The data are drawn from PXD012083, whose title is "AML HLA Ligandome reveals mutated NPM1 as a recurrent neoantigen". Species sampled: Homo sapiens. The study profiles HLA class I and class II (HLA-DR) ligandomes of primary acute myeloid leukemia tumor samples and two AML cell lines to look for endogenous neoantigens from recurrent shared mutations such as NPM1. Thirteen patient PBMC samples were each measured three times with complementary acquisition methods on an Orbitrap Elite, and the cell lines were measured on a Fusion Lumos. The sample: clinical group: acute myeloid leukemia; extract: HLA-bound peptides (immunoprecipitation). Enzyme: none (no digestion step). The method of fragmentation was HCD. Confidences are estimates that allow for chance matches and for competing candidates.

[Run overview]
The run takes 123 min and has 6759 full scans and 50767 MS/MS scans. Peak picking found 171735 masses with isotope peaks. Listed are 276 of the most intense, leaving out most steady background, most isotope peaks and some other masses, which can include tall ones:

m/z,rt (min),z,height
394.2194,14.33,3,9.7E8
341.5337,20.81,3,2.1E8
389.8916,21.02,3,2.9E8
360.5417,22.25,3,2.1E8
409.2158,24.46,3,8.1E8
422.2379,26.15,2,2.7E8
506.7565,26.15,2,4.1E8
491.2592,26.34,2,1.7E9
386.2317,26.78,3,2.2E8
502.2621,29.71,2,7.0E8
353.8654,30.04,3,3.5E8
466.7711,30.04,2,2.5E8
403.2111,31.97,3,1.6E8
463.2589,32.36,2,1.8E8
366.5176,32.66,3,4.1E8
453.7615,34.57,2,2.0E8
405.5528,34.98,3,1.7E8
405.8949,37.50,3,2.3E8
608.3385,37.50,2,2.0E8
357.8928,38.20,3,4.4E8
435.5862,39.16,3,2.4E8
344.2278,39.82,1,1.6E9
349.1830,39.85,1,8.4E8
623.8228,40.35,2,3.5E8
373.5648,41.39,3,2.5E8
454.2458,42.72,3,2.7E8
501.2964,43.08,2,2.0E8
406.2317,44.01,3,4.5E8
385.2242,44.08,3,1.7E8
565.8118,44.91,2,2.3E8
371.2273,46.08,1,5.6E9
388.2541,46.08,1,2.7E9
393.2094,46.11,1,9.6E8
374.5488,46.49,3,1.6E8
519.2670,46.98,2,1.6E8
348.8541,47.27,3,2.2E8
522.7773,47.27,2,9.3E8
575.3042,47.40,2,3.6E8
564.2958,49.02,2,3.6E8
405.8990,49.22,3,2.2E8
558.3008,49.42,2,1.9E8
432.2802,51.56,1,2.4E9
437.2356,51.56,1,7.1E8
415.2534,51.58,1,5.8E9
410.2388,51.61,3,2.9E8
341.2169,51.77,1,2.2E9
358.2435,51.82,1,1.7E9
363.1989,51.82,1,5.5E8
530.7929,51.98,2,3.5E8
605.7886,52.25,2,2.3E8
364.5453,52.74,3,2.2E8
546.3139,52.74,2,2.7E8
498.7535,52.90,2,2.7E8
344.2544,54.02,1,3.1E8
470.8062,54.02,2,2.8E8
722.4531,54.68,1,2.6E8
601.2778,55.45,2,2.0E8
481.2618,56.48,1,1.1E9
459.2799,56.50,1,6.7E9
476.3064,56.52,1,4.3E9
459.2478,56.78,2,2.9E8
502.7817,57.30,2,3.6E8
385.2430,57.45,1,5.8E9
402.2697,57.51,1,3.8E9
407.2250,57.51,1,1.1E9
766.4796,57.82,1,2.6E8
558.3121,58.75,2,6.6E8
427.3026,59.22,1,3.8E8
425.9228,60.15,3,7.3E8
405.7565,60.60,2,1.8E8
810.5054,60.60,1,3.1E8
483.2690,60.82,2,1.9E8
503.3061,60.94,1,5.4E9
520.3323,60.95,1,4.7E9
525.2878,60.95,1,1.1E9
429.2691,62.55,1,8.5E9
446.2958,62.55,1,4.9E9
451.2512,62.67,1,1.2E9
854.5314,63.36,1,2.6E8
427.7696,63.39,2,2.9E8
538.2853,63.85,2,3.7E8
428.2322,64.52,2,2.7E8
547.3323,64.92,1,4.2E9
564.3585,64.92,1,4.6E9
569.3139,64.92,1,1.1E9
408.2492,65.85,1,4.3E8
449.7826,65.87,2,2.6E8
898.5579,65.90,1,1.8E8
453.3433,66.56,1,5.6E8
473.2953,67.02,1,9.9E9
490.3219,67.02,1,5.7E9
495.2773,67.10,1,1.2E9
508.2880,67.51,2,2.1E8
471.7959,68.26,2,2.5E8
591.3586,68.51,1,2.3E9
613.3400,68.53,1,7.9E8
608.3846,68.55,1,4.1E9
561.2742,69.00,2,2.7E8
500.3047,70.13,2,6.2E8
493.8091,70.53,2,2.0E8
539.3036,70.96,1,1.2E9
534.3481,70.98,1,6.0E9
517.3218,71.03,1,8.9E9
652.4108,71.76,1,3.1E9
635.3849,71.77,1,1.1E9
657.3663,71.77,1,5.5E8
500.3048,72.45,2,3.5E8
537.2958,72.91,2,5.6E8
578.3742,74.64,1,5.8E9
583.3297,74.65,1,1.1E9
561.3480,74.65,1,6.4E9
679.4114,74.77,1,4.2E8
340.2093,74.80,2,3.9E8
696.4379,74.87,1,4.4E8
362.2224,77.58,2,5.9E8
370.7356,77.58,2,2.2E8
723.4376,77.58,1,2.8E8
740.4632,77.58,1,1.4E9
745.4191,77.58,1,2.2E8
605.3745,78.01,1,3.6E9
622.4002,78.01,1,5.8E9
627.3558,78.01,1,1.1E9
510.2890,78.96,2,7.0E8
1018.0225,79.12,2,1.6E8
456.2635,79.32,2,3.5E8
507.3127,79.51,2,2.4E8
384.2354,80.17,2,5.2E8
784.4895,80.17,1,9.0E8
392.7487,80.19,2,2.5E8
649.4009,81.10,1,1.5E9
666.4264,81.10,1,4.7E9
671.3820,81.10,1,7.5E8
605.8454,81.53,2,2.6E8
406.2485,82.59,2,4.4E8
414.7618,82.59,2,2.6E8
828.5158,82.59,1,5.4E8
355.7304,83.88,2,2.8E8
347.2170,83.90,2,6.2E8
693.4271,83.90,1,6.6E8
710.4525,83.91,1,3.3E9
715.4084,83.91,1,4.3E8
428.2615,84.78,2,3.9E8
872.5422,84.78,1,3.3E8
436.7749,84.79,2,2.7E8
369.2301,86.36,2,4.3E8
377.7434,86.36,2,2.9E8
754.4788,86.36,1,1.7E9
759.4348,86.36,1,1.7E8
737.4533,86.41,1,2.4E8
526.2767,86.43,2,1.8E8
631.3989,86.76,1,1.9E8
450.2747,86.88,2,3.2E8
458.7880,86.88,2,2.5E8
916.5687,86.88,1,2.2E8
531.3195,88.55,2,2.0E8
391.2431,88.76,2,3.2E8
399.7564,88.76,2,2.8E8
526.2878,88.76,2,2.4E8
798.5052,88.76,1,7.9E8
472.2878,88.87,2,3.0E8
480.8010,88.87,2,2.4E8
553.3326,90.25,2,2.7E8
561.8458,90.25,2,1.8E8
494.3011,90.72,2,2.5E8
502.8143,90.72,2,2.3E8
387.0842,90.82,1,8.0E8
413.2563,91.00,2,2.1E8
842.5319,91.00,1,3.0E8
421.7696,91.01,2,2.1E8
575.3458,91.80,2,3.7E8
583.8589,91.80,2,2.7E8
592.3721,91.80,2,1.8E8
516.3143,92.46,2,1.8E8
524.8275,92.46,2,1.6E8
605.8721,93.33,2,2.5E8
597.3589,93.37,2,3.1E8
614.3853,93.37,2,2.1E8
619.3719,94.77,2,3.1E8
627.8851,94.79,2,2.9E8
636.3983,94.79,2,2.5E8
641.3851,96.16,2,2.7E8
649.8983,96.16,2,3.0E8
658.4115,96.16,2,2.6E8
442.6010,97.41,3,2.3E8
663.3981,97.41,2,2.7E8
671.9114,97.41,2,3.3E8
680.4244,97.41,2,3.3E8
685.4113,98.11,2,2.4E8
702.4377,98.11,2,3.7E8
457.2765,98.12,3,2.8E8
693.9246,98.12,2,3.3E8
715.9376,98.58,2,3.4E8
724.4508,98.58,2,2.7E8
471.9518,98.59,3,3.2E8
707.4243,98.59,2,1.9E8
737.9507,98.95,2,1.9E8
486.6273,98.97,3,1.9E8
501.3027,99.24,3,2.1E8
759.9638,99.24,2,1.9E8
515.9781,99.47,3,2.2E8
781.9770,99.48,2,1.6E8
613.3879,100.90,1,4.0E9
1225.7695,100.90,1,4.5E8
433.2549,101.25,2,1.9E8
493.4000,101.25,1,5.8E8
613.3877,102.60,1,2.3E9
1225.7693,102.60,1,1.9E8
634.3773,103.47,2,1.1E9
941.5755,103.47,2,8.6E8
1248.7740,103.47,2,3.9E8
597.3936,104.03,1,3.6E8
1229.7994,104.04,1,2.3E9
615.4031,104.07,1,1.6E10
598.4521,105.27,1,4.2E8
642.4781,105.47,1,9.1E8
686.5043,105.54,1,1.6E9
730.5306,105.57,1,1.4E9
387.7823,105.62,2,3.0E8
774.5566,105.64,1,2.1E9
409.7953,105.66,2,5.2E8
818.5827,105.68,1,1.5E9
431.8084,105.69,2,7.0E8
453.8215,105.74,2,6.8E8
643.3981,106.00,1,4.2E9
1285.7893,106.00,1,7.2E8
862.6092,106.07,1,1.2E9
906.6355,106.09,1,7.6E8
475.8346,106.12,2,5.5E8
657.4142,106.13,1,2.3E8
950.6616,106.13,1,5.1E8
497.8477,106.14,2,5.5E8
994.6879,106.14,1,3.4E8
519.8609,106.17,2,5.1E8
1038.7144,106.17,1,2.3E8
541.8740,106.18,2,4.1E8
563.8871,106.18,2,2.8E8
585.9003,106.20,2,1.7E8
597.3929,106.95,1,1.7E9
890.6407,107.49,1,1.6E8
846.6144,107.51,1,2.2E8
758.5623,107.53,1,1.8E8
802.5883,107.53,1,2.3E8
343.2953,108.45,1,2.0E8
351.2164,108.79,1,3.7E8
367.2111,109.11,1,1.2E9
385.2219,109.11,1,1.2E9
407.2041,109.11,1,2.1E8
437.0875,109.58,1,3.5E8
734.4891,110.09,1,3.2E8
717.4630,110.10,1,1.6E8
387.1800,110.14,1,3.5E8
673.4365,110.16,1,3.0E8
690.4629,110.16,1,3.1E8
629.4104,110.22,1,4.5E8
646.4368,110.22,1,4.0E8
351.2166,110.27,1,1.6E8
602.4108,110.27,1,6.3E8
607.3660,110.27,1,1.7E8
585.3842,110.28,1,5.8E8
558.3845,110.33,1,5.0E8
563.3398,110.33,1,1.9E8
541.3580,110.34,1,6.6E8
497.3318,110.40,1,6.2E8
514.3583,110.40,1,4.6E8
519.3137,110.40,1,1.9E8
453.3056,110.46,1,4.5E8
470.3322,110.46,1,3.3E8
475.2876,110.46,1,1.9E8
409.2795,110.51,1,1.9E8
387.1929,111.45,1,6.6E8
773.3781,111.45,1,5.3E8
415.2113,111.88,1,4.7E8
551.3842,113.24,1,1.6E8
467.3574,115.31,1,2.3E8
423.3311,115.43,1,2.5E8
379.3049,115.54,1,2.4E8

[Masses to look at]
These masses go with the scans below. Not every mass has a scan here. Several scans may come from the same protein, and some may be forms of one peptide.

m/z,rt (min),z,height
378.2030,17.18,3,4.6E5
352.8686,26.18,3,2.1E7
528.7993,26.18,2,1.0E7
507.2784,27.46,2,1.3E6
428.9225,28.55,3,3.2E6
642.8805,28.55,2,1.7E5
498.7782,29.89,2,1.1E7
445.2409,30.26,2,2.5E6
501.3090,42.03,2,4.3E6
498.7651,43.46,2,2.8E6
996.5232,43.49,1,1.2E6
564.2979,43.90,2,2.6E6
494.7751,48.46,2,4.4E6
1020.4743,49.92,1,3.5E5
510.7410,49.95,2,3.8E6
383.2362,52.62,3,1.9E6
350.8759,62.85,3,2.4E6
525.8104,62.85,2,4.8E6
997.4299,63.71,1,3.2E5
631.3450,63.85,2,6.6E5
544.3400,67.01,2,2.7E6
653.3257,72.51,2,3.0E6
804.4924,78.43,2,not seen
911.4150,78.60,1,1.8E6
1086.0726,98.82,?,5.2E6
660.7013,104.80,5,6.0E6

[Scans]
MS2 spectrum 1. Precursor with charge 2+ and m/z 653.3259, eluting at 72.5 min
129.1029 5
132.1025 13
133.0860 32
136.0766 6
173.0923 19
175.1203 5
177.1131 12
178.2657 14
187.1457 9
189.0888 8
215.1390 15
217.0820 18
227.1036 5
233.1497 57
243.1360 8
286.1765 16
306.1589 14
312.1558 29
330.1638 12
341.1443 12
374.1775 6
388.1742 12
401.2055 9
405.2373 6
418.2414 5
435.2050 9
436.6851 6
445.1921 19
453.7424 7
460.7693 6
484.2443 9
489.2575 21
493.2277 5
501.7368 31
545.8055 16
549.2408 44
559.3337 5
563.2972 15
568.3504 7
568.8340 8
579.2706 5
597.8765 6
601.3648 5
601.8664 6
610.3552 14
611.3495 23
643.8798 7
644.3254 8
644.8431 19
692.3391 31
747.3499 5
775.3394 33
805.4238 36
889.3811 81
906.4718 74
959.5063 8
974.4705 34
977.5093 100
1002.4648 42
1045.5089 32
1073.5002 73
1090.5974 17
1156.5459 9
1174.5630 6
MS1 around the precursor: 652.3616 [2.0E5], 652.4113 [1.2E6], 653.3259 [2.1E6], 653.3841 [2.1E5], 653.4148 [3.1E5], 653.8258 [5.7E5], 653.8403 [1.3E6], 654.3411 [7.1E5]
Fragment ions:
132.1025	y1
233.1497	y2
435.2050	b3
549.2408	b4
775.3394	b6
388.1742	b6^2
889.3811	b7
445.1921	b7^2
1002.4648	b8
501.7368	b8^2
1073.5002	b9
1174.5630	b10
215.1390	y2-H2O
286.1765	y3-H2O
436.6851	b7-NH3^2
493.2277	b8-NH3^2
1156.5459	b10-H2O
579.2706	b10-NH3^2
974.4705	a8
1045.5089	a9
644.3254	prec-H2O^2
341.1443	internal NPE
136.0766	imm(Y)
Plausible peptides:
- DRYNPENLATL [near certain, 98%]

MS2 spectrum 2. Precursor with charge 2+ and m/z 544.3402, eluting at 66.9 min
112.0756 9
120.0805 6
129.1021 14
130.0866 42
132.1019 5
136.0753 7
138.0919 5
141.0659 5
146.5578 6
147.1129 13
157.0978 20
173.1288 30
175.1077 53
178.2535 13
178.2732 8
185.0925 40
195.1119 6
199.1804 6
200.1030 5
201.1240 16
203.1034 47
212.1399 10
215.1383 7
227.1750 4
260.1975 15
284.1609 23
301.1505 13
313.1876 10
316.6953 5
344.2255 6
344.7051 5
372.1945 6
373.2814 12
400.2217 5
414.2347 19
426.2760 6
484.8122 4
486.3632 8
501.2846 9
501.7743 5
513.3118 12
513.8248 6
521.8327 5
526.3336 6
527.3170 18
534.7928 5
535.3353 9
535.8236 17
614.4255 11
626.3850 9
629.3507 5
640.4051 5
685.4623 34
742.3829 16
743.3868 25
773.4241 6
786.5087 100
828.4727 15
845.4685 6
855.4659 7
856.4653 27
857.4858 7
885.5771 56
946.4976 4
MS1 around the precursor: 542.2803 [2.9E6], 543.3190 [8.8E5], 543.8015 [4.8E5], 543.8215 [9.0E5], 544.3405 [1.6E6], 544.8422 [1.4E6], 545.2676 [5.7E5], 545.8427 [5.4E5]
Fragment ions:
147.1129	y1
260.1975	y2
373.2814	y3
486.3632	y4
614.4255	y5
685.4623	y6
786.5087	y7
885.5771	y8
203.1034	b2
129.1021	y1-H2O
130.0866	y1-NH3
484.8122	y9-H2O^2
185.0925	b2-H2O
284.1609	b3-H2O
175.1077	a2
535.3353	prec-H2O^2
535.8236	prec-NH3^2
173.1288	internal TV-CO
199.1804	internal IL-CO
200.1030	internal AQ
201.1240	internal TV
227.1750	internal IL
301.1505	internal TAQ
313.1876	internal AQI
400.2217	internal VTAQ
414.2347	internal TAQI
Plausible peptides:
- TTVTAQILLK [near certain, 99%]

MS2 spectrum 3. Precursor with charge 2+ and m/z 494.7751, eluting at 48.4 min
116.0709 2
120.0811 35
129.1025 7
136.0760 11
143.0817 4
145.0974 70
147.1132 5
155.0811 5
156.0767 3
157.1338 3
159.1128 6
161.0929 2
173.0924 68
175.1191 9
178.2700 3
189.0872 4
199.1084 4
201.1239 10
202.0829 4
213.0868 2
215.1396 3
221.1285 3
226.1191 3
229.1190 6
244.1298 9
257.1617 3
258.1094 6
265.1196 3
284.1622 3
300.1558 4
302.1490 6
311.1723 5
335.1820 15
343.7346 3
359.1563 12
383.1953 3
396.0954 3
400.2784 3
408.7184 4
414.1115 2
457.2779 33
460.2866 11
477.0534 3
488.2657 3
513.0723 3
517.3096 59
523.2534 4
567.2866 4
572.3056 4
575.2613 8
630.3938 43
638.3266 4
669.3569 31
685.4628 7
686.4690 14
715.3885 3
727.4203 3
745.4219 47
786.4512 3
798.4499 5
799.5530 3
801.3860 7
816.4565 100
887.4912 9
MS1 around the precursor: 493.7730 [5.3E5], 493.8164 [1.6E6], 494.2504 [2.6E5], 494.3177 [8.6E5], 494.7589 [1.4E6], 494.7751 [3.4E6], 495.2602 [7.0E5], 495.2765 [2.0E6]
Fragment ions:
175.1191	y1
460.2866	y4
517.3096	y5
630.3938	y6
745.4219	y7
816.4565	y8
887.4912	y9
173.0924	b2
244.1298	b3
359.1563	b4
257.1617	y2-NH3
798.4499	y8-H2O
155.0811	b2-H2O
226.1191	b3-H2O
145.0974	a2
143.0817	internal AA
201.1239	internal DL-CO
229.1190	internal DL
258.1094	internal AAD
300.1558	internal ADL
Plausible peptides:
- TAADLGSVVR [near certain, 99%]

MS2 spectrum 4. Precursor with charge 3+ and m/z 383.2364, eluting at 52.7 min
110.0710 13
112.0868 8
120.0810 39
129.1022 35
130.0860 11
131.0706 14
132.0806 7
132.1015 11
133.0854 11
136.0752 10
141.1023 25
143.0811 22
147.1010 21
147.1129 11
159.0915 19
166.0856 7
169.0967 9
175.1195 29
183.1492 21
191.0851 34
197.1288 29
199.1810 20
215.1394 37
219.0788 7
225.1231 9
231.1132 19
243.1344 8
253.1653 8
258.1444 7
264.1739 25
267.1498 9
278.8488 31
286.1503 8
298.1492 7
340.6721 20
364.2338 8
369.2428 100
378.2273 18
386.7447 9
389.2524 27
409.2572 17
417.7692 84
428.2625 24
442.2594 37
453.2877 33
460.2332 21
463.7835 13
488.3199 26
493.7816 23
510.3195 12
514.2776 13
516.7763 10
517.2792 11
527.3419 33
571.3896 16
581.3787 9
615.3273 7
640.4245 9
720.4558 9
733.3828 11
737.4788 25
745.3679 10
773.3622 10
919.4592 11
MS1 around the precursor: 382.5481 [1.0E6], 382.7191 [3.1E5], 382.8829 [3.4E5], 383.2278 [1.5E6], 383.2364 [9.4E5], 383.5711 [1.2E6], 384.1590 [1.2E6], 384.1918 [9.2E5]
Fragment ions:
175.1195	y1
527.3419	y4
264.1739	y4^2
640.4245	y5
737.4788	y6
369.2428	y6^2
417.7692	y7^2
278.8488	y7^3
453.2877	y8^2
243.1344	b2
510.3195	y4-NH3
720.4558	y6-NH3
409.2572	y7-NH3^2
225.1231	b2-H2O
215.1394	a2
112.0868	imm(R-NH3)
Plausible peptides:
- ELAPPLPVRR [near certain, 99%]

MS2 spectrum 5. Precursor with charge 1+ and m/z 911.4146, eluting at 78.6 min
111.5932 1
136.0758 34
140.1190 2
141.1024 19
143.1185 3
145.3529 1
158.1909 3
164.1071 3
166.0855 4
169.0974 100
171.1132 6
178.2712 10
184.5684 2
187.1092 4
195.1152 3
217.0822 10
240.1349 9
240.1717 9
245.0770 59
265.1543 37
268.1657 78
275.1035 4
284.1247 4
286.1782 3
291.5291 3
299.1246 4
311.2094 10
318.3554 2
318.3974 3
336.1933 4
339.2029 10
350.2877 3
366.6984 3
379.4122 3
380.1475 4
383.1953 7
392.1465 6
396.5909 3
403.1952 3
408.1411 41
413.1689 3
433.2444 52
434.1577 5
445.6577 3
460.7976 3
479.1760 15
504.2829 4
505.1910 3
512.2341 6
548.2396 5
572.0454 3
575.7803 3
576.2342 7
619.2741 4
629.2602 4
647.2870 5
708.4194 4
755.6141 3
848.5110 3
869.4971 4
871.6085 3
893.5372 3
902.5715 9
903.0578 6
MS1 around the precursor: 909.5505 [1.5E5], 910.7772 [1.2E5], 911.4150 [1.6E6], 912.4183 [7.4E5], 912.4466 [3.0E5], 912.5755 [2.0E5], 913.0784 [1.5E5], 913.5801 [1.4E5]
Fragment ions:
166.0855	y1
265.1543	y2
336.1933	y3
433.2444	y4
504.2829	y5
245.0770	b2
408.1411	b3
479.1760	b4
576.2342	b5
629.2602	b6-H2O
217.0822	a2
380.1475	a3
548.2396	a5
141.1024	internal AP-CO
143.1185	internal AV-CO
169.0974	internal AP
171.1132	internal AV
240.1349	internal APA
268.1657	internal PAV
339.2029	internal APAV
403.1952	internal YAPA
136.0758	imm(Y)
Plausible peptides:
- DEYAPAVF [near certain, 99%]

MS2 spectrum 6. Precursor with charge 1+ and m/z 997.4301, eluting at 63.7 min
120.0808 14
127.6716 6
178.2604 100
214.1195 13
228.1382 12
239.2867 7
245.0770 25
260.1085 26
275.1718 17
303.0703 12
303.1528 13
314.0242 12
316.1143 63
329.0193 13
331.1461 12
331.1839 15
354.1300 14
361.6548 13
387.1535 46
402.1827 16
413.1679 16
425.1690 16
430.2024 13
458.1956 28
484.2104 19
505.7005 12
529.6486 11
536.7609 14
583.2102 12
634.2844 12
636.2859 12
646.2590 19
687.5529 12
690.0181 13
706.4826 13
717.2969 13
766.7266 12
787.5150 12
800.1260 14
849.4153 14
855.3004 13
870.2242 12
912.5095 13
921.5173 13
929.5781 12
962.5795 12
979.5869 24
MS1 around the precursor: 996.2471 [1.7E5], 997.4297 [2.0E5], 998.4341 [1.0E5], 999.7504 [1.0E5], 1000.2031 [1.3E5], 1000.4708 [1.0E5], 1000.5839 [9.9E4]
Fragment ions:
245.0770	b2
316.1143	b3
387.1535	b4
458.1956	b5
646.2590	b7
717.2969	b8
214.1195	internal AAA
228.1382	internal GAV
260.1085	internal AMG
331.1461	internal AAMG
Plausible peptides:
- DEAAAMGAVY [near certain, 99%]

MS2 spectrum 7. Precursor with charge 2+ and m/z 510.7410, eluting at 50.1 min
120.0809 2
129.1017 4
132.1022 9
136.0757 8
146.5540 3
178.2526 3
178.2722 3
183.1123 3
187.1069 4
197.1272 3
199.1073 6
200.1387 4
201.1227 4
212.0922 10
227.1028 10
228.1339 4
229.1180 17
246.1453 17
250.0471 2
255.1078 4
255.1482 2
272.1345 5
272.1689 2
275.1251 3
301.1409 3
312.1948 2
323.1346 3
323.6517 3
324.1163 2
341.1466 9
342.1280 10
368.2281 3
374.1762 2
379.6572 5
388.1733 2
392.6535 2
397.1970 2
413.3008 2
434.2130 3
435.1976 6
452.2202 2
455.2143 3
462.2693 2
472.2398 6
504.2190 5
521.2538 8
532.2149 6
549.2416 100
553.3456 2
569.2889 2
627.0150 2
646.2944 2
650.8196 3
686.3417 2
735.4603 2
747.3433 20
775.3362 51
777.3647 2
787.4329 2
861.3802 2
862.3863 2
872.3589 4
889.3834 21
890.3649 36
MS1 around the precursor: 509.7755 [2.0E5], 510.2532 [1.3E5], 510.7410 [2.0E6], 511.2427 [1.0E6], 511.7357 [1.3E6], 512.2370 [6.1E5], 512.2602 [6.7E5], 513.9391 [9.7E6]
Compared with scan 1, this peptide measures about 285.17 Da lighter. Shared peaks include that scan's b3, b4, b6, b6^2, b7 and y1.
Fragment ions:
132.1022	y1
246.1453	y2
472.2398	y4
272.1345	b2
435.1976	b3
549.2416	b4
275.1251	b4^2
646.2944	b5
323.6517	b5^2
775.3362	b6
388.1733	b6^2
889.3834	b7
228.1339	y2-H2O
229.1180	y2-NH3
455.2143	y4-NH3
255.1078	b2-NH3
532.2149	b4-NH3
379.6572	b6-NH3^2
872.3589	b7-NH3
747.3433	a6
861.3802	a7
199.1073	internal PE-CO
227.1028	internal PE
323.1346	internal NPE-H2O
341.1466	internal NPE
434.2130	internal RYN
136.0757	imm(Y)
862.3863	a7 isotope
Plausible peptides:
- DRYNPENL [near certain, 99%]

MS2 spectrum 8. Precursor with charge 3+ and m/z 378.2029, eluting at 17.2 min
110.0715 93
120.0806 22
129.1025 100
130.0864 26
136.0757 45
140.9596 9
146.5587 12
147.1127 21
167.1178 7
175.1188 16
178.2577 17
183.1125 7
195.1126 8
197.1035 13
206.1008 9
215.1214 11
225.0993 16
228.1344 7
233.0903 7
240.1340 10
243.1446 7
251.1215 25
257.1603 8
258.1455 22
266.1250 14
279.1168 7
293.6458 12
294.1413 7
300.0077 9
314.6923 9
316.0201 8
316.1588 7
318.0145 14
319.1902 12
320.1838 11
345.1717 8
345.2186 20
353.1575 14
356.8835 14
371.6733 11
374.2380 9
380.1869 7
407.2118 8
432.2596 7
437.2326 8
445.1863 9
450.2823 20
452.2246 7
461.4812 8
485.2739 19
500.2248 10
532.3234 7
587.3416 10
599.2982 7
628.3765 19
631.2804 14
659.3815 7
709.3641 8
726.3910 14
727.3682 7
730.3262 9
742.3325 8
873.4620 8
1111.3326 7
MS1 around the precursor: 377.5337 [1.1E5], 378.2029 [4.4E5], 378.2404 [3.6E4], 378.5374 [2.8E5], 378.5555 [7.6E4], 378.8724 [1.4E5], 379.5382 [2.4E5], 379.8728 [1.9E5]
Fragment ions:
147.1127	y1
374.2380	y3
320.1838	y5^2
726.3910	y6
873.4620	y7
437.2326	y7^2
407.2118	b3
316.1588	b5^2
380.1869	b6^2
129.1025	y1-H2O
130.0864	y1-NH3
257.1603	y2-H2O
258.1455	y2-NH3
485.2739	y4-NH3
709.3641	y6-NH3
742.3325	b6-NH3
371.6733	b6-NH3^2
353.1575	internal SHQ
452.2246	internal SHQV
500.2248	internal FSHQ
110.0715	imm(H)
120.0806	imm(F)
Plausible peptides:
- KMFSHQVQK [near certain, 99%]

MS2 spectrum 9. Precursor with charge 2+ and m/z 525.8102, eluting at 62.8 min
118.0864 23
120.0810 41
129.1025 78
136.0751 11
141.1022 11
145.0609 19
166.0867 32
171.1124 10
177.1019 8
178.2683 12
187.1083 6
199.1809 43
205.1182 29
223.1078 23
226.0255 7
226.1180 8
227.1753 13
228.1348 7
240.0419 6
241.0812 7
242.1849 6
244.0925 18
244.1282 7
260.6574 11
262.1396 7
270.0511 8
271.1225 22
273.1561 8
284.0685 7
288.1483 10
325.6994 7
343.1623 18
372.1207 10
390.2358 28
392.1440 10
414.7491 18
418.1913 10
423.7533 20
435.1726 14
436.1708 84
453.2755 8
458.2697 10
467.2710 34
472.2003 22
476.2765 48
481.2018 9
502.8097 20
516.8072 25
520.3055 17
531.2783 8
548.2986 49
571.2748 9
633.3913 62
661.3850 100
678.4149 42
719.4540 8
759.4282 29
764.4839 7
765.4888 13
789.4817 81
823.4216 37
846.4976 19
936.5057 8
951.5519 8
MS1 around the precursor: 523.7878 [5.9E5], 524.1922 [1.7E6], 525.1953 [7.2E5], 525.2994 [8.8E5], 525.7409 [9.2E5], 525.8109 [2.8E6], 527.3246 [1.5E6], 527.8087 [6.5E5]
Fragment ions:
118.0864	y1
205.1182	y2
262.1396	y3
390.2358	y4
288.1483	b2
548.2986	b4
661.3850	b5
789.4817	b6
846.4976	b7
423.7533	b7^2
467.2710	b8^2
187.1083	y2-H2O
244.1282	y3-H2O
271.1225	b2-NH3
418.1913	b3-NH3
531.2783	b4-NH3
414.7491	b7-H2O^2
458.2697	b8-H2O^2
520.3055	a4
633.3913	a5
516.8072	prec-H2O^2
273.1561	internal KGS
120.0810	imm(F)
Plausible peptides:
- MRFLIKGSV [near certain, 99%]

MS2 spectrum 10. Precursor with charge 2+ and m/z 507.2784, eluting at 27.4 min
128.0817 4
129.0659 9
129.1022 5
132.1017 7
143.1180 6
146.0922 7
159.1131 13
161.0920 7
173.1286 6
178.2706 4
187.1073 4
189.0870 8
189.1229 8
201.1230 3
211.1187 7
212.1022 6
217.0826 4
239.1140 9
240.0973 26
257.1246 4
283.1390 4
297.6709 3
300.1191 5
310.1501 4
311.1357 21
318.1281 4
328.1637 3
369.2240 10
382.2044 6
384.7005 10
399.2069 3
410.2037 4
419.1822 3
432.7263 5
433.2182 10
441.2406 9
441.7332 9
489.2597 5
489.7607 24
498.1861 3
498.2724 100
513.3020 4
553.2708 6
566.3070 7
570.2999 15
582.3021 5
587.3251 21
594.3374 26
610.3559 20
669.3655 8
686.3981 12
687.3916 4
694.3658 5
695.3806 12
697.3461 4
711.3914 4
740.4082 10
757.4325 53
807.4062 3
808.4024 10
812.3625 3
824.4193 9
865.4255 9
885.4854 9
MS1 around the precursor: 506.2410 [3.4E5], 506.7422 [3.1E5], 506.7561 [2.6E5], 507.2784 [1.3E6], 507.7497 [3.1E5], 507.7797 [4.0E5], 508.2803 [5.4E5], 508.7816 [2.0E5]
Fragment ions:
132.1017	y1
189.1229	y2
587.3251	y5
686.3981	y6
757.4325	y7
885.4854	y8
257.1246	b2
328.1637	b3
711.3914	b6
441.7332	b8^2
570.2999	y5-NH3
669.3655	y6-NH3
740.4082	y7-NH3
239.1140	b2-H2O
240.0973	b2-NH3
310.1501	b3-H2O
311.1357	b3-NH3
410.2037	b4-NH3
566.3070	b5-NH3
694.3658	b6-NH3
807.4062	b7-H2O
808.4024	b7-NH3
865.4255	b8-NH3
432.7263	b8-H2O^2
433.2182	b8-NH3^2
498.2724	prec-H2O^2
Plausible peptides:
- QQAVRQNGL [near certain, 99%]
Probable second peptide in the scan: TSETPQPPR (2+, m/z 506.76): b2 189.0870, b3 318.1281, y3 369.2240, y5 594.3374, y6 695.3806

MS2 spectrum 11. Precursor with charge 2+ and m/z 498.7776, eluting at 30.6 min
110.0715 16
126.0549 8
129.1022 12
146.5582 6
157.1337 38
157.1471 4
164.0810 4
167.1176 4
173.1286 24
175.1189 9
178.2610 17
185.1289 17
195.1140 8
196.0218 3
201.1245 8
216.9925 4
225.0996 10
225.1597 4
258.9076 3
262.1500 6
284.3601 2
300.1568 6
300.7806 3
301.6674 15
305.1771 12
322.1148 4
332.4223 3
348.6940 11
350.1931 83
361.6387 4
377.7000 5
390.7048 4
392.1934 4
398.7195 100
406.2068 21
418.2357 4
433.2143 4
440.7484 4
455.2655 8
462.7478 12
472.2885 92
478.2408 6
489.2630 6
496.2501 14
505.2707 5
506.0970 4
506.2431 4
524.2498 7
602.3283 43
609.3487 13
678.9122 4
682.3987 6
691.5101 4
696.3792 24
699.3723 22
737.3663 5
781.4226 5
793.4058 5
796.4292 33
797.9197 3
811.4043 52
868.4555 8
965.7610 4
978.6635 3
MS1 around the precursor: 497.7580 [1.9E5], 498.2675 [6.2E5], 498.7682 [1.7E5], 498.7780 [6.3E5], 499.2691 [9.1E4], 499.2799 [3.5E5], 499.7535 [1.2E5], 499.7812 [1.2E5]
Fragment ions:
175.1189	y1
418.2357	y4
505.2707	y5
602.3283	y6
301.6674	y6^2
699.3723	y7
350.1931	y7^2
796.4292	y8
398.7195	y8^2
201.1245	b2
173.1286	a2
Plausible peptides:
- TVPPPSVSGR [near certain, 98%]
Probable second peptide in the scan: ALDSHPLSR (2+, m/z 498.27): b2 185.1289, y2 262.1500, b3 300.1568, y4 472.2885, b5 524.2498, y5 609.3487, y6 696.3792, y7 811.4043

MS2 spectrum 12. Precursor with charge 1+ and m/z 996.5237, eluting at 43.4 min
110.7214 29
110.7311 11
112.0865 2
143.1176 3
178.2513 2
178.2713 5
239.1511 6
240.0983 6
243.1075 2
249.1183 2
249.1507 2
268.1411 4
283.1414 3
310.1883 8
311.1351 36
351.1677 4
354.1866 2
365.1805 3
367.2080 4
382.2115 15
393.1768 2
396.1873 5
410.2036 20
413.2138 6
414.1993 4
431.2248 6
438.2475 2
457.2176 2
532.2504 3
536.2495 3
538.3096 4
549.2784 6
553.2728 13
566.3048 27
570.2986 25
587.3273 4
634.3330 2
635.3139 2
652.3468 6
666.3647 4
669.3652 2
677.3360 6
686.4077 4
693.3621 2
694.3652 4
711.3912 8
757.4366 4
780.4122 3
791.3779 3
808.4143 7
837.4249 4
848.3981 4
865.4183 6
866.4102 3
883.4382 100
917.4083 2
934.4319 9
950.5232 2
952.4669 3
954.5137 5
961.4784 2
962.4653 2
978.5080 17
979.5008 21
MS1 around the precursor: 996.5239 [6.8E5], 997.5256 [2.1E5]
Relative to scan 10, the neutral mass is about 17.03 Da lighter. Recurring here: scan 10's y5 and y7. Shifted by that mass: scan 10's b2 to 240.0983, b3 to 311.1351, b6 to 694.3652.
Fragment ions:
431.2248	y4
587.3273	y5
757.4366	y7
240.0983	b2
311.1351	b3
410.2036	b4
566.3048	b5
694.3652	b6
808.4143	b7
413.2138	y4-H2O
414.1993	y4-NH3
570.2986	y5-NH3
669.3652	y6-NH3
393.1768	b4-NH3
549.2784	b5-NH3
677.3360	b6-NH3
791.3779	b7-NH3
848.3981	b8-NH3
283.1414	a3
382.2115	a4
538.3096	a5
666.3647	a6
780.4122	a7
978.5080	prec-H2O
979.5008	prec-NH3
243.1075	internal QN
112.0865	imm(R-NH3)
Plausible peptides:
- [Gln->pyro-Glu]-QQAVRQNGL [near certain, 99%]

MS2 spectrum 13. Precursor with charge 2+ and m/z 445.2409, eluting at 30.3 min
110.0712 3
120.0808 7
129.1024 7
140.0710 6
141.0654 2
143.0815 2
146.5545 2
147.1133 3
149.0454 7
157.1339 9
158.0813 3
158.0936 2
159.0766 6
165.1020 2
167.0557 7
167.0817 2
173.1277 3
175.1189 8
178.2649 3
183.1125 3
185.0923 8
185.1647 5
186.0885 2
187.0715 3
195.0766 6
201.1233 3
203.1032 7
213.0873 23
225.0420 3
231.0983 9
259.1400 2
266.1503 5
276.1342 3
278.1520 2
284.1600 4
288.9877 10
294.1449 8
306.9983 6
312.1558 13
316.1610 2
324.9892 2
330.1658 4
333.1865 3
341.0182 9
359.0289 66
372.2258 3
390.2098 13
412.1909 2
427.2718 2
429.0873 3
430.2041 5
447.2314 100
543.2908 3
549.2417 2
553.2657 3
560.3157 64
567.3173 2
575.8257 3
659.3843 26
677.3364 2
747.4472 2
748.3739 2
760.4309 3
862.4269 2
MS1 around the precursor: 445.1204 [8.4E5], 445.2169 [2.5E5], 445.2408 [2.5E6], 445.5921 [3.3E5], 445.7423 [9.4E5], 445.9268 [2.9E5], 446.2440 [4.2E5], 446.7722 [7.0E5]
Fragment ions:
175.1189	y1
333.1865	y3
390.2098	y4
447.2314	y5
560.3157	y6
659.3843	y7
760.4309	y8
231.0983	b2
330.1658	b3
158.0936	y1-NH3
259.1400	y2-NH3
316.1610	y3-NH3
430.2041	y5-NH3
543.2908	y6-NH3
213.0873	b2-H2O
312.1558	b3-H2O
203.1032	a2
141.0654	internal GT-H2O
159.0766	internal GT
173.1277	internal TV-CO
183.1125	internal TV-H2O
201.1233	internal TV
Plausible peptides:
- ETVLGGGTR [near certain, 99%]

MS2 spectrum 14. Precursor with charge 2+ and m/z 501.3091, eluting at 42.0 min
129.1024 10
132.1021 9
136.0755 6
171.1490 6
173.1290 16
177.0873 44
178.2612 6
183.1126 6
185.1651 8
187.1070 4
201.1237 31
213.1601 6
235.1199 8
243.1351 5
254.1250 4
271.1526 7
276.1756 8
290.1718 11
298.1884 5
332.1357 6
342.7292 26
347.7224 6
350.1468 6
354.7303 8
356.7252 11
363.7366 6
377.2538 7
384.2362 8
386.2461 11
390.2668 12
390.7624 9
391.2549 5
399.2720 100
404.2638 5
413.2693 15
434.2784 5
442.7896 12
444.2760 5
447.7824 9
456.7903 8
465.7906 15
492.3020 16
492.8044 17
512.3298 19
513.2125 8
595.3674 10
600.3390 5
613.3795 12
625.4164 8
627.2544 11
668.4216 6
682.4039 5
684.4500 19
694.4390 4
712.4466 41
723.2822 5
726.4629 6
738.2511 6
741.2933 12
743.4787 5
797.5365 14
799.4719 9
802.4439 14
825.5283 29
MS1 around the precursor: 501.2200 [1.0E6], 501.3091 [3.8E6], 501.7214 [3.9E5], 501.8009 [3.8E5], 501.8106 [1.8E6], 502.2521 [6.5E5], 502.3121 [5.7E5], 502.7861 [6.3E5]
Fragment ions:
177.0873	y2
290.1718	y3
271.1526	b2
384.2362	b3
512.3298	b4
613.3795	b5
712.4466	b6
356.7252	b6^2
825.5283	b7
413.2693	b7^2
456.7903	b8^2
254.1250	b2-NH3
595.3674	b5-H2O
298.1884	b5-H2O^2
694.4390	b6-H2O
347.7224	b6-H2O^2
404.2638	b7-H2O^2
447.7824	b8-H2O^2
684.4500	a6
797.5365	a7
492.3020	prec-H2O^2
492.8044	prec-H2O^2 isotope
Plausible peptides:
- NRLKTVLSA [near certain, 99%]

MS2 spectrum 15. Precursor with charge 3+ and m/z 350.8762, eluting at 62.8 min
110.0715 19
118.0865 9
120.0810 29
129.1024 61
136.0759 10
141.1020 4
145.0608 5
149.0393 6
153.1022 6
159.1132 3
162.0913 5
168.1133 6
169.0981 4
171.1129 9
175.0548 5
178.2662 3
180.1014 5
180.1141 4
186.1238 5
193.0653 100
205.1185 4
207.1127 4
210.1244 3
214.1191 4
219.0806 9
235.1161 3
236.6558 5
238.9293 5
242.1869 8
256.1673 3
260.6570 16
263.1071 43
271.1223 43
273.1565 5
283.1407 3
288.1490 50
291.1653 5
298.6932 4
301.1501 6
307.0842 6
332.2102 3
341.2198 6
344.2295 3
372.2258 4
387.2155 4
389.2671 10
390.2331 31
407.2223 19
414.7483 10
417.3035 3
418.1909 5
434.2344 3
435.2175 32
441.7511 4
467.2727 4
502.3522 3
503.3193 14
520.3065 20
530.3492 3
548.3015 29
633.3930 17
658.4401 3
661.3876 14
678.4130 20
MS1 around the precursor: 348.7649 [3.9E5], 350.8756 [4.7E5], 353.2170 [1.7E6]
Same neutral mass as scan 9, in a different charge state and at about the same time. The peaks in common include that scan's b2, b4, b5, b8^2, y1, y2 and y4.
Fragment ions:
118.0865	y1
205.1185	y2
390.2331	y4
503.3193	y5
288.1490	b2
435.2175	b3
548.3015	b4
661.3876	b5
467.2727	b8^2
372.2258	y4-H2O
271.1223	b2-NH3
418.1909	b3-NH3
414.7483	b7-H2O^2
407.2223	a3
520.3065	a4
633.3930	a5
273.1565	internal KGS
530.3492	internal RFLI
120.0810	imm(F)
Plausible peptides:
- MRFLIKGSV [near certain, 99%]

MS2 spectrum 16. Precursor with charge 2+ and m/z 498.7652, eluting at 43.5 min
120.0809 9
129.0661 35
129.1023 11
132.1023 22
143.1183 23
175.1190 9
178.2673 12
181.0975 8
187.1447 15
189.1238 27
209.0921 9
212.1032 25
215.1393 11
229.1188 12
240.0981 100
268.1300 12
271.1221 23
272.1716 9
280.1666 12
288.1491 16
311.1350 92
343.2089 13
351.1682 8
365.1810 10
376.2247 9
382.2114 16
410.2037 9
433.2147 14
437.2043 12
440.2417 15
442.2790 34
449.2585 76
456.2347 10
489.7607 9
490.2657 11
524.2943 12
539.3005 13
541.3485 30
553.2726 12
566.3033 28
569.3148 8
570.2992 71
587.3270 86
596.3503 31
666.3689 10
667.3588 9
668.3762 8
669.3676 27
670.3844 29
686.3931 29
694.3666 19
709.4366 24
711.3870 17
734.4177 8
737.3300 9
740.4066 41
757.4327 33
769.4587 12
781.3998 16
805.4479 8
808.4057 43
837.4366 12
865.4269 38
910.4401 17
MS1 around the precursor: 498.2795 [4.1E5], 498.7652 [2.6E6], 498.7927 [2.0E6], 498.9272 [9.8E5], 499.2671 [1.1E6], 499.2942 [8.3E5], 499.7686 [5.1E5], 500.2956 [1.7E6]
The same neutral mass as scan 12, in a different charge state and at about the same time. Recurring here: that scan's b2, b3, b4, b5, b6, b7, y5 and y7.
Fragment ions:
132.1023	y1
189.1238	y2
587.3270	y5
686.3931	y6
757.4327	y7
240.0981	b2
311.1350	b3
410.2037	b4
566.3033	b5
694.3666	b6
808.4057	b7
865.4269	b8
433.2147	b8^2
570.2992	y5-NH3
669.3676	y6-NH3
740.4066	y7-NH3
212.1032	a2
382.2114	a4
666.3689	a6
837.4366	a8
489.7607	prec-H2O^2
456.2347	internal RQNG
490.2657	prec-H2O^2 isotope
Plausible peptides:
- [Gln->pyro-Glu]-QQAVRQNGL [near certain, 99%]

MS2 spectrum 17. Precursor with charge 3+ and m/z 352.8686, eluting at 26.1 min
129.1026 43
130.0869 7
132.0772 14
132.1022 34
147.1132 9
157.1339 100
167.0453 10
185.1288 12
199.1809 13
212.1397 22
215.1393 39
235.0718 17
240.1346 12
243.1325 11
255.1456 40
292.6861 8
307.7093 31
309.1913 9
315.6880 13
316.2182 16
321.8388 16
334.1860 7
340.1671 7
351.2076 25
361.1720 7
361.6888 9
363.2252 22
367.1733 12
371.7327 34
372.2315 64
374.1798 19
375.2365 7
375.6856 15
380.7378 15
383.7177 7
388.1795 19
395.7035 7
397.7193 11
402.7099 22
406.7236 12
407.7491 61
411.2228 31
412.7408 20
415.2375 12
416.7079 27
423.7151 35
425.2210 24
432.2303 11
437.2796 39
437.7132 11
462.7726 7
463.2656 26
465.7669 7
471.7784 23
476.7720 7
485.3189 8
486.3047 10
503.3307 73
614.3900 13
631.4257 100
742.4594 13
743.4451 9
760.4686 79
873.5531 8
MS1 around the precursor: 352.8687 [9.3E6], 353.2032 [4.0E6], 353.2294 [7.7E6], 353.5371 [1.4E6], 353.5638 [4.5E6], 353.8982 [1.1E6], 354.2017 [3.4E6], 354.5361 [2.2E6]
Fragment ions:
132.1022	y1
307.7093	y5^2
372.2315	y6^2
407.7491	y7^2
471.7784	y8^2
363.2252	y6-H2O^2
462.7726	y8-H2O^2
463.2656	y8-NH3^2
Plausible peptides:
- NQAERRAVL [near certain, 99%]

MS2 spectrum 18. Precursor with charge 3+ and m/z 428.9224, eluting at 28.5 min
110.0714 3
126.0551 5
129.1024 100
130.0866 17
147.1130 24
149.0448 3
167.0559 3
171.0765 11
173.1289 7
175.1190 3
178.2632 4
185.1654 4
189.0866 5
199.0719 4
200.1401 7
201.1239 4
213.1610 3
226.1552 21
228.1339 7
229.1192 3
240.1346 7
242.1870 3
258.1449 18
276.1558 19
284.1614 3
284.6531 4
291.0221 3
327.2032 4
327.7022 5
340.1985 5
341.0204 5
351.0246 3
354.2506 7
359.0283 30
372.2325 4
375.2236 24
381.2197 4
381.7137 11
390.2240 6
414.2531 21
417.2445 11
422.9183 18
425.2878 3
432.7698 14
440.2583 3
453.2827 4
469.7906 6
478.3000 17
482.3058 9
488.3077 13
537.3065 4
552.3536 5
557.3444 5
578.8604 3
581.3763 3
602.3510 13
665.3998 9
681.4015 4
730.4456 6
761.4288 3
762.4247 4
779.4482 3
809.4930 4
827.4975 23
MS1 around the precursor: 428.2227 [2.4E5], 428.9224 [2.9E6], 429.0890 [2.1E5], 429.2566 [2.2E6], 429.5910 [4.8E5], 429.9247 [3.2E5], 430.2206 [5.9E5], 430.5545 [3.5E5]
Fragment ions:
147.1130	y1
276.1558	y2
375.2236	y3
488.3077	y4
602.3510	y5
730.4456	y6
827.4975	y7
414.2531	y7^2
478.3000	y8^2
129.1024	y1-H2O
130.0866	y1-NH3
258.1449	y2-H2O
809.4930	y7-H2O
469.7906	y8-NH3^2
199.0719	b2-H2O
537.3065	b5-H2O
665.3998	b6-H2O
779.4482	b7-H2O
390.2240	b7-H2O^2
189.0866	a2
422.9183	prec-H2O^3
173.1289	internal SI-CO
185.1654	internal IV-CO
200.1401	internal NI-CO
201.1239	internal SI
213.1610	internal IV
226.1552	internal KP
228.1339	internal NI
229.1192	internal VE
242.1870	internal IK
327.2032	internal NIV
340.1985	internal PKN
354.2506	internal KPK
453.2827	internal PKNI
552.3536	internal PKNIV
Plausible peptides:
- ESIKPKNIVEK [near certain, 99%]

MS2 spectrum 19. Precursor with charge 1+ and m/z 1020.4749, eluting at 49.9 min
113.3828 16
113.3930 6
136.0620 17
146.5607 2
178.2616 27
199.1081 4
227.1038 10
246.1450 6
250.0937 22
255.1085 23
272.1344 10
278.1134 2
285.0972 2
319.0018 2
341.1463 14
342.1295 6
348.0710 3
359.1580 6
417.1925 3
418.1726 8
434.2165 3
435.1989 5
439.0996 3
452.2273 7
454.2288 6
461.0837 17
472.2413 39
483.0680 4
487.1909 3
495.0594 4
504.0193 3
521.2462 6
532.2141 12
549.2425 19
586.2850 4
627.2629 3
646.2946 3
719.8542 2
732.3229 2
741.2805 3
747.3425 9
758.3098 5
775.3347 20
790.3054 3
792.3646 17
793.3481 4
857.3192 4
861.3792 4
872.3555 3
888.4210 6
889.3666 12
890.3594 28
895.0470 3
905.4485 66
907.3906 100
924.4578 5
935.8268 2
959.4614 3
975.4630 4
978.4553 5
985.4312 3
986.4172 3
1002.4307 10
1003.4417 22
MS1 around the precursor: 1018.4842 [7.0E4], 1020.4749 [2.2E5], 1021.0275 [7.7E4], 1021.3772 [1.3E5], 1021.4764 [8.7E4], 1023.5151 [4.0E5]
The same neutral mass as scan 7, in a different charge state and at about the same time. Recurring here: scan 7's b2, b3, b4, b5, b6, y2 and y4.
Fragment ions:
246.1450	y2
472.2413	y4
586.2850	y5
905.4485	y7
272.1344	b2
435.1989	b3
549.2425	b4
646.2946	b5
775.3347	b6
454.2288	y4-H2O
732.3229	y6-NH3
888.4210	y7-NH3
532.2141	b4-NH3
758.3098	b6-NH3
872.3555	b7-NH3
521.2462	a4
747.3425	a6
1003.4417	prec-NH3
341.1463	internal NPE
434.2165	internal RYN
Plausible peptides:
- DRYNPENL [near certain, 99%]

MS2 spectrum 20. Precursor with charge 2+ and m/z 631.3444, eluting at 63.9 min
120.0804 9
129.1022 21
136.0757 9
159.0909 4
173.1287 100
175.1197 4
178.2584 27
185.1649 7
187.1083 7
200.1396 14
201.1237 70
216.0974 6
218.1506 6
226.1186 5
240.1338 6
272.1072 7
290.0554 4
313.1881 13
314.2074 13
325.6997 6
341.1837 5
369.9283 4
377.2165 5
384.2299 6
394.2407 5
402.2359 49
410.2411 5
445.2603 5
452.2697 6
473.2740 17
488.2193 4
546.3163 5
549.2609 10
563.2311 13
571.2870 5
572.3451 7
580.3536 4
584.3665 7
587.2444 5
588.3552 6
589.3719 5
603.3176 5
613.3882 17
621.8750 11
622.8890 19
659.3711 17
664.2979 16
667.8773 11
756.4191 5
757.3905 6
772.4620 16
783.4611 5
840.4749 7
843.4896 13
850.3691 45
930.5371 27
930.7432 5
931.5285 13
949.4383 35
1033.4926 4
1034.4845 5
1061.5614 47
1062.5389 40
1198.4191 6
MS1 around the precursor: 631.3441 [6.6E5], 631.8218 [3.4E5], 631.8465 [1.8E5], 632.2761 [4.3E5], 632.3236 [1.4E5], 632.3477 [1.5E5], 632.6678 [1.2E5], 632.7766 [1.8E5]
Fragment ions:
218.1506	y2
402.2359	y4
473.2740	y5
572.3451	y6
659.3711	y7
772.4620	y8
843.4896	y9
930.5371	y10
1061.5614	y11
201.1237	b2
603.3176	b6
200.1396	y2-H2O
384.2299	y4-H2O
173.1287	a2
187.1083	internal SV
313.1881	internal PSK
Plausible peptides:
- TVMSALSVAPSKA [near certain, 99%]

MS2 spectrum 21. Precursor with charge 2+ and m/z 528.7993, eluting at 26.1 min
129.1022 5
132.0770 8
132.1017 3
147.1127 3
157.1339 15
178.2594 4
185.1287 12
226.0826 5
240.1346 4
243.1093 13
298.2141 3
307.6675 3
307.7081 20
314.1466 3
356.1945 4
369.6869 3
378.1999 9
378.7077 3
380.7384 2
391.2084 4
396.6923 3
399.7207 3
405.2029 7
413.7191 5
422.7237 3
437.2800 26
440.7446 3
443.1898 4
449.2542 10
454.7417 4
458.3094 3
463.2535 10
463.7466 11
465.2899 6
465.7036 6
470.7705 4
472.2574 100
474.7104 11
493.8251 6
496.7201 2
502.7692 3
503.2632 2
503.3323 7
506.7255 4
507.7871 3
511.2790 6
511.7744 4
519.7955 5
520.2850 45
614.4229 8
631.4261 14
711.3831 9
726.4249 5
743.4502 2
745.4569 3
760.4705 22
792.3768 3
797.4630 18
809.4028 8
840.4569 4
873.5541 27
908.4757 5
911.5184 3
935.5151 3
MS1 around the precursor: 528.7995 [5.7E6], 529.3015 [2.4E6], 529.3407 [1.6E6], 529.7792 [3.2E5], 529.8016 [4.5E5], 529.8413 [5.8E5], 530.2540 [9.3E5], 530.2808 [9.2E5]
Fragment ions:
132.1017	y1
458.3094	y4
307.7081	y5^2
743.4502	y6
243.1093	b2
314.1466	b3
443.1898	b4
378.1999	b6^2
413.7191	b7^2
463.2535	b8^2
726.4249	y6-NH3
797.4630	y7-NH3
226.0826	b2-NH3
369.6869	b6-NH3^2
809.4028	b7-NH3
405.2029	b7-NH3^2
908.4757	b8-NH3
454.7417	b8-NH3^2
519.7955	prec-H2O^2
520.2850	prec-NH3^2
Plausible peptides:
- NQAERRAVL [near certain, 99%]

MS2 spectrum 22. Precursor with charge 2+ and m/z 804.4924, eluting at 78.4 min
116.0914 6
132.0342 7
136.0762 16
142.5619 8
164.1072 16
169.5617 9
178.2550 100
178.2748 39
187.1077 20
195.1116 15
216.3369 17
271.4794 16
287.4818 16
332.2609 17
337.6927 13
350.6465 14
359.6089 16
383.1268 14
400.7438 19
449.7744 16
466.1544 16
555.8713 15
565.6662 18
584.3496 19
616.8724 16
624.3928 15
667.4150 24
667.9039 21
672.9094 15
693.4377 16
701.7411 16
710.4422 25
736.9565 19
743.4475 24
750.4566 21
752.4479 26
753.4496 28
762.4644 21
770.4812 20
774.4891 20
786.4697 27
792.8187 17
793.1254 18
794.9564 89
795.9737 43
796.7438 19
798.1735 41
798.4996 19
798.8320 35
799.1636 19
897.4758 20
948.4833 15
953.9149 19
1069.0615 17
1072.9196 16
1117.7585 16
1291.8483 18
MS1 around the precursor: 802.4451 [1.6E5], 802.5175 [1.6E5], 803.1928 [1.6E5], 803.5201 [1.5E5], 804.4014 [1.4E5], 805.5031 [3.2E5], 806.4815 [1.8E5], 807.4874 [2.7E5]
Fragment ions: none made
Plausible peptides: no peptide assigned

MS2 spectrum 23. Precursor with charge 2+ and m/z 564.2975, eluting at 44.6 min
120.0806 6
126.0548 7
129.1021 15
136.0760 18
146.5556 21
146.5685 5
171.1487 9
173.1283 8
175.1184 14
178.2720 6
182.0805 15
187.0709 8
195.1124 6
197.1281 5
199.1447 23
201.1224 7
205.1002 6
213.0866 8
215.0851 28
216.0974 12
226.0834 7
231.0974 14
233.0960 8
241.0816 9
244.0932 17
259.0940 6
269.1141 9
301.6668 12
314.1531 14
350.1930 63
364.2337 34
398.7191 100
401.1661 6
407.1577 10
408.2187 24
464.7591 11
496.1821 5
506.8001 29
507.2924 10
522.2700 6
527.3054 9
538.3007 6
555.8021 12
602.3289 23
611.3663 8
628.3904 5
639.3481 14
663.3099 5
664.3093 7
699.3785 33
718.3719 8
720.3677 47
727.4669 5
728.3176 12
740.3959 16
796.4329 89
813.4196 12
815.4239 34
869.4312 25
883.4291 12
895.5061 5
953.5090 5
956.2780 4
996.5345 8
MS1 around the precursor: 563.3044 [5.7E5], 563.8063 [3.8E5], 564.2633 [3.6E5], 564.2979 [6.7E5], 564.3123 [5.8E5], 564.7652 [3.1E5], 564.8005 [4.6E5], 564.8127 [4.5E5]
Against scan 11, this peptide measures about 131.04 Da heavier. Recurring here: scan 11's y1, y6, y6^2, y7, y7^2, y8 and y8^2.
Fragment ions:
175.1184	y1
602.3289	y6
301.6668	y6^2
699.3785	y7
350.1930	y7^2
796.4329	y8
398.7191	y8^2
895.5061	y9
233.0960	b2
215.0851	b2-H2O
314.1531	b3-H2O
205.1002	a2
Plausible peptides:
- MTVPPPSVSGR [near certain, 99%]

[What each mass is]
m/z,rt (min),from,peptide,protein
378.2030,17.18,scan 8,KMFSHQVQK,TCAF1
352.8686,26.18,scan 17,NQAERRAVL,HYOU1
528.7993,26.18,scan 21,NQAERRAVL,HYOU1
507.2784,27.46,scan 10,QQAVRQNGL,TRABD
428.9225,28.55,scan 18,ESIKPKNIVEK,EIF3K
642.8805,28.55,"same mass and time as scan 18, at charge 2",ESIKPKNIVEK,EIF3K
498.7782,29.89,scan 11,TVPPPSVSGR,TRABD
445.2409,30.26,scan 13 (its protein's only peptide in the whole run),ETVLGGGTR,GPATCH4 (rests on one peptide)
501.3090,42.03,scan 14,NRLKTVLSA,HYOU1
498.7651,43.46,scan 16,[Gln->pyro-Glu]-QQAVRQNGL,TRABD
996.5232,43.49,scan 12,[Gln->pyro-Glu]-QQAVRQNGL,TRABD
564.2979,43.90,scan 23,MTVPPPSVSGR,TRABD
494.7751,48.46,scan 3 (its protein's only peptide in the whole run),TAADLGSVVR,KIF20A (rests on one peptide)
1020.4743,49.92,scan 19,DRYNPENL,EIF3K
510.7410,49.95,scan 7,DRYNPENL,EIF3K
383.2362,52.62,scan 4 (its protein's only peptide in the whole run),ELAPPLPVRR,DOCK5 (rests on one peptide)
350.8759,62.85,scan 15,MRFLIKGSV,MICOS13
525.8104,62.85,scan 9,MRFLIKGSV,MICOS13
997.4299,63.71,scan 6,DEAAAMGAVY,HYOU1
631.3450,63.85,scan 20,TVMSALSVAPSKA,MICOS13
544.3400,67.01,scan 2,TTVTAQILLK,EIF3K
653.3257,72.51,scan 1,DRYNPENLATL,EIF3K
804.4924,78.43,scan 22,no label,-
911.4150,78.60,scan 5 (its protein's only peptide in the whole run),DEYAPAVF,GLMP (rests on one peptide)
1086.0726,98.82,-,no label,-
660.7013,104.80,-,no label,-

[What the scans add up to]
- Scans 1, 2, 7, 18 and 19: 4 peptides of Eukaryotic translation initiation factor 3 subunit K (EIF3K, Q9UBQ5). These scans cover residues 19-29, 63-72 and 194-204 of its 218 residues.
- Scans 6, 14, 17 and 21: 3 peptides of Hypoxia up-regulated protein 1 (HYOU1, Q9Y4L1). These scans cover residues 181-189, 314-322 and 412-421 of its 999 residues.
- Scans 9, 15 and 20: 2 peptides of MICOS complex subunit MIC13 (MICOS13, Q5XKP0). These scans cover residues 9-17 and 90-102 of its 118 residues.
- Scans 10, 11, 12, 16 and 23: 3 peptides of TraB domain-containing protein (TRABD, Q9H4I3). These scans cover residues 135-143 and 318-328 of its 376 residues.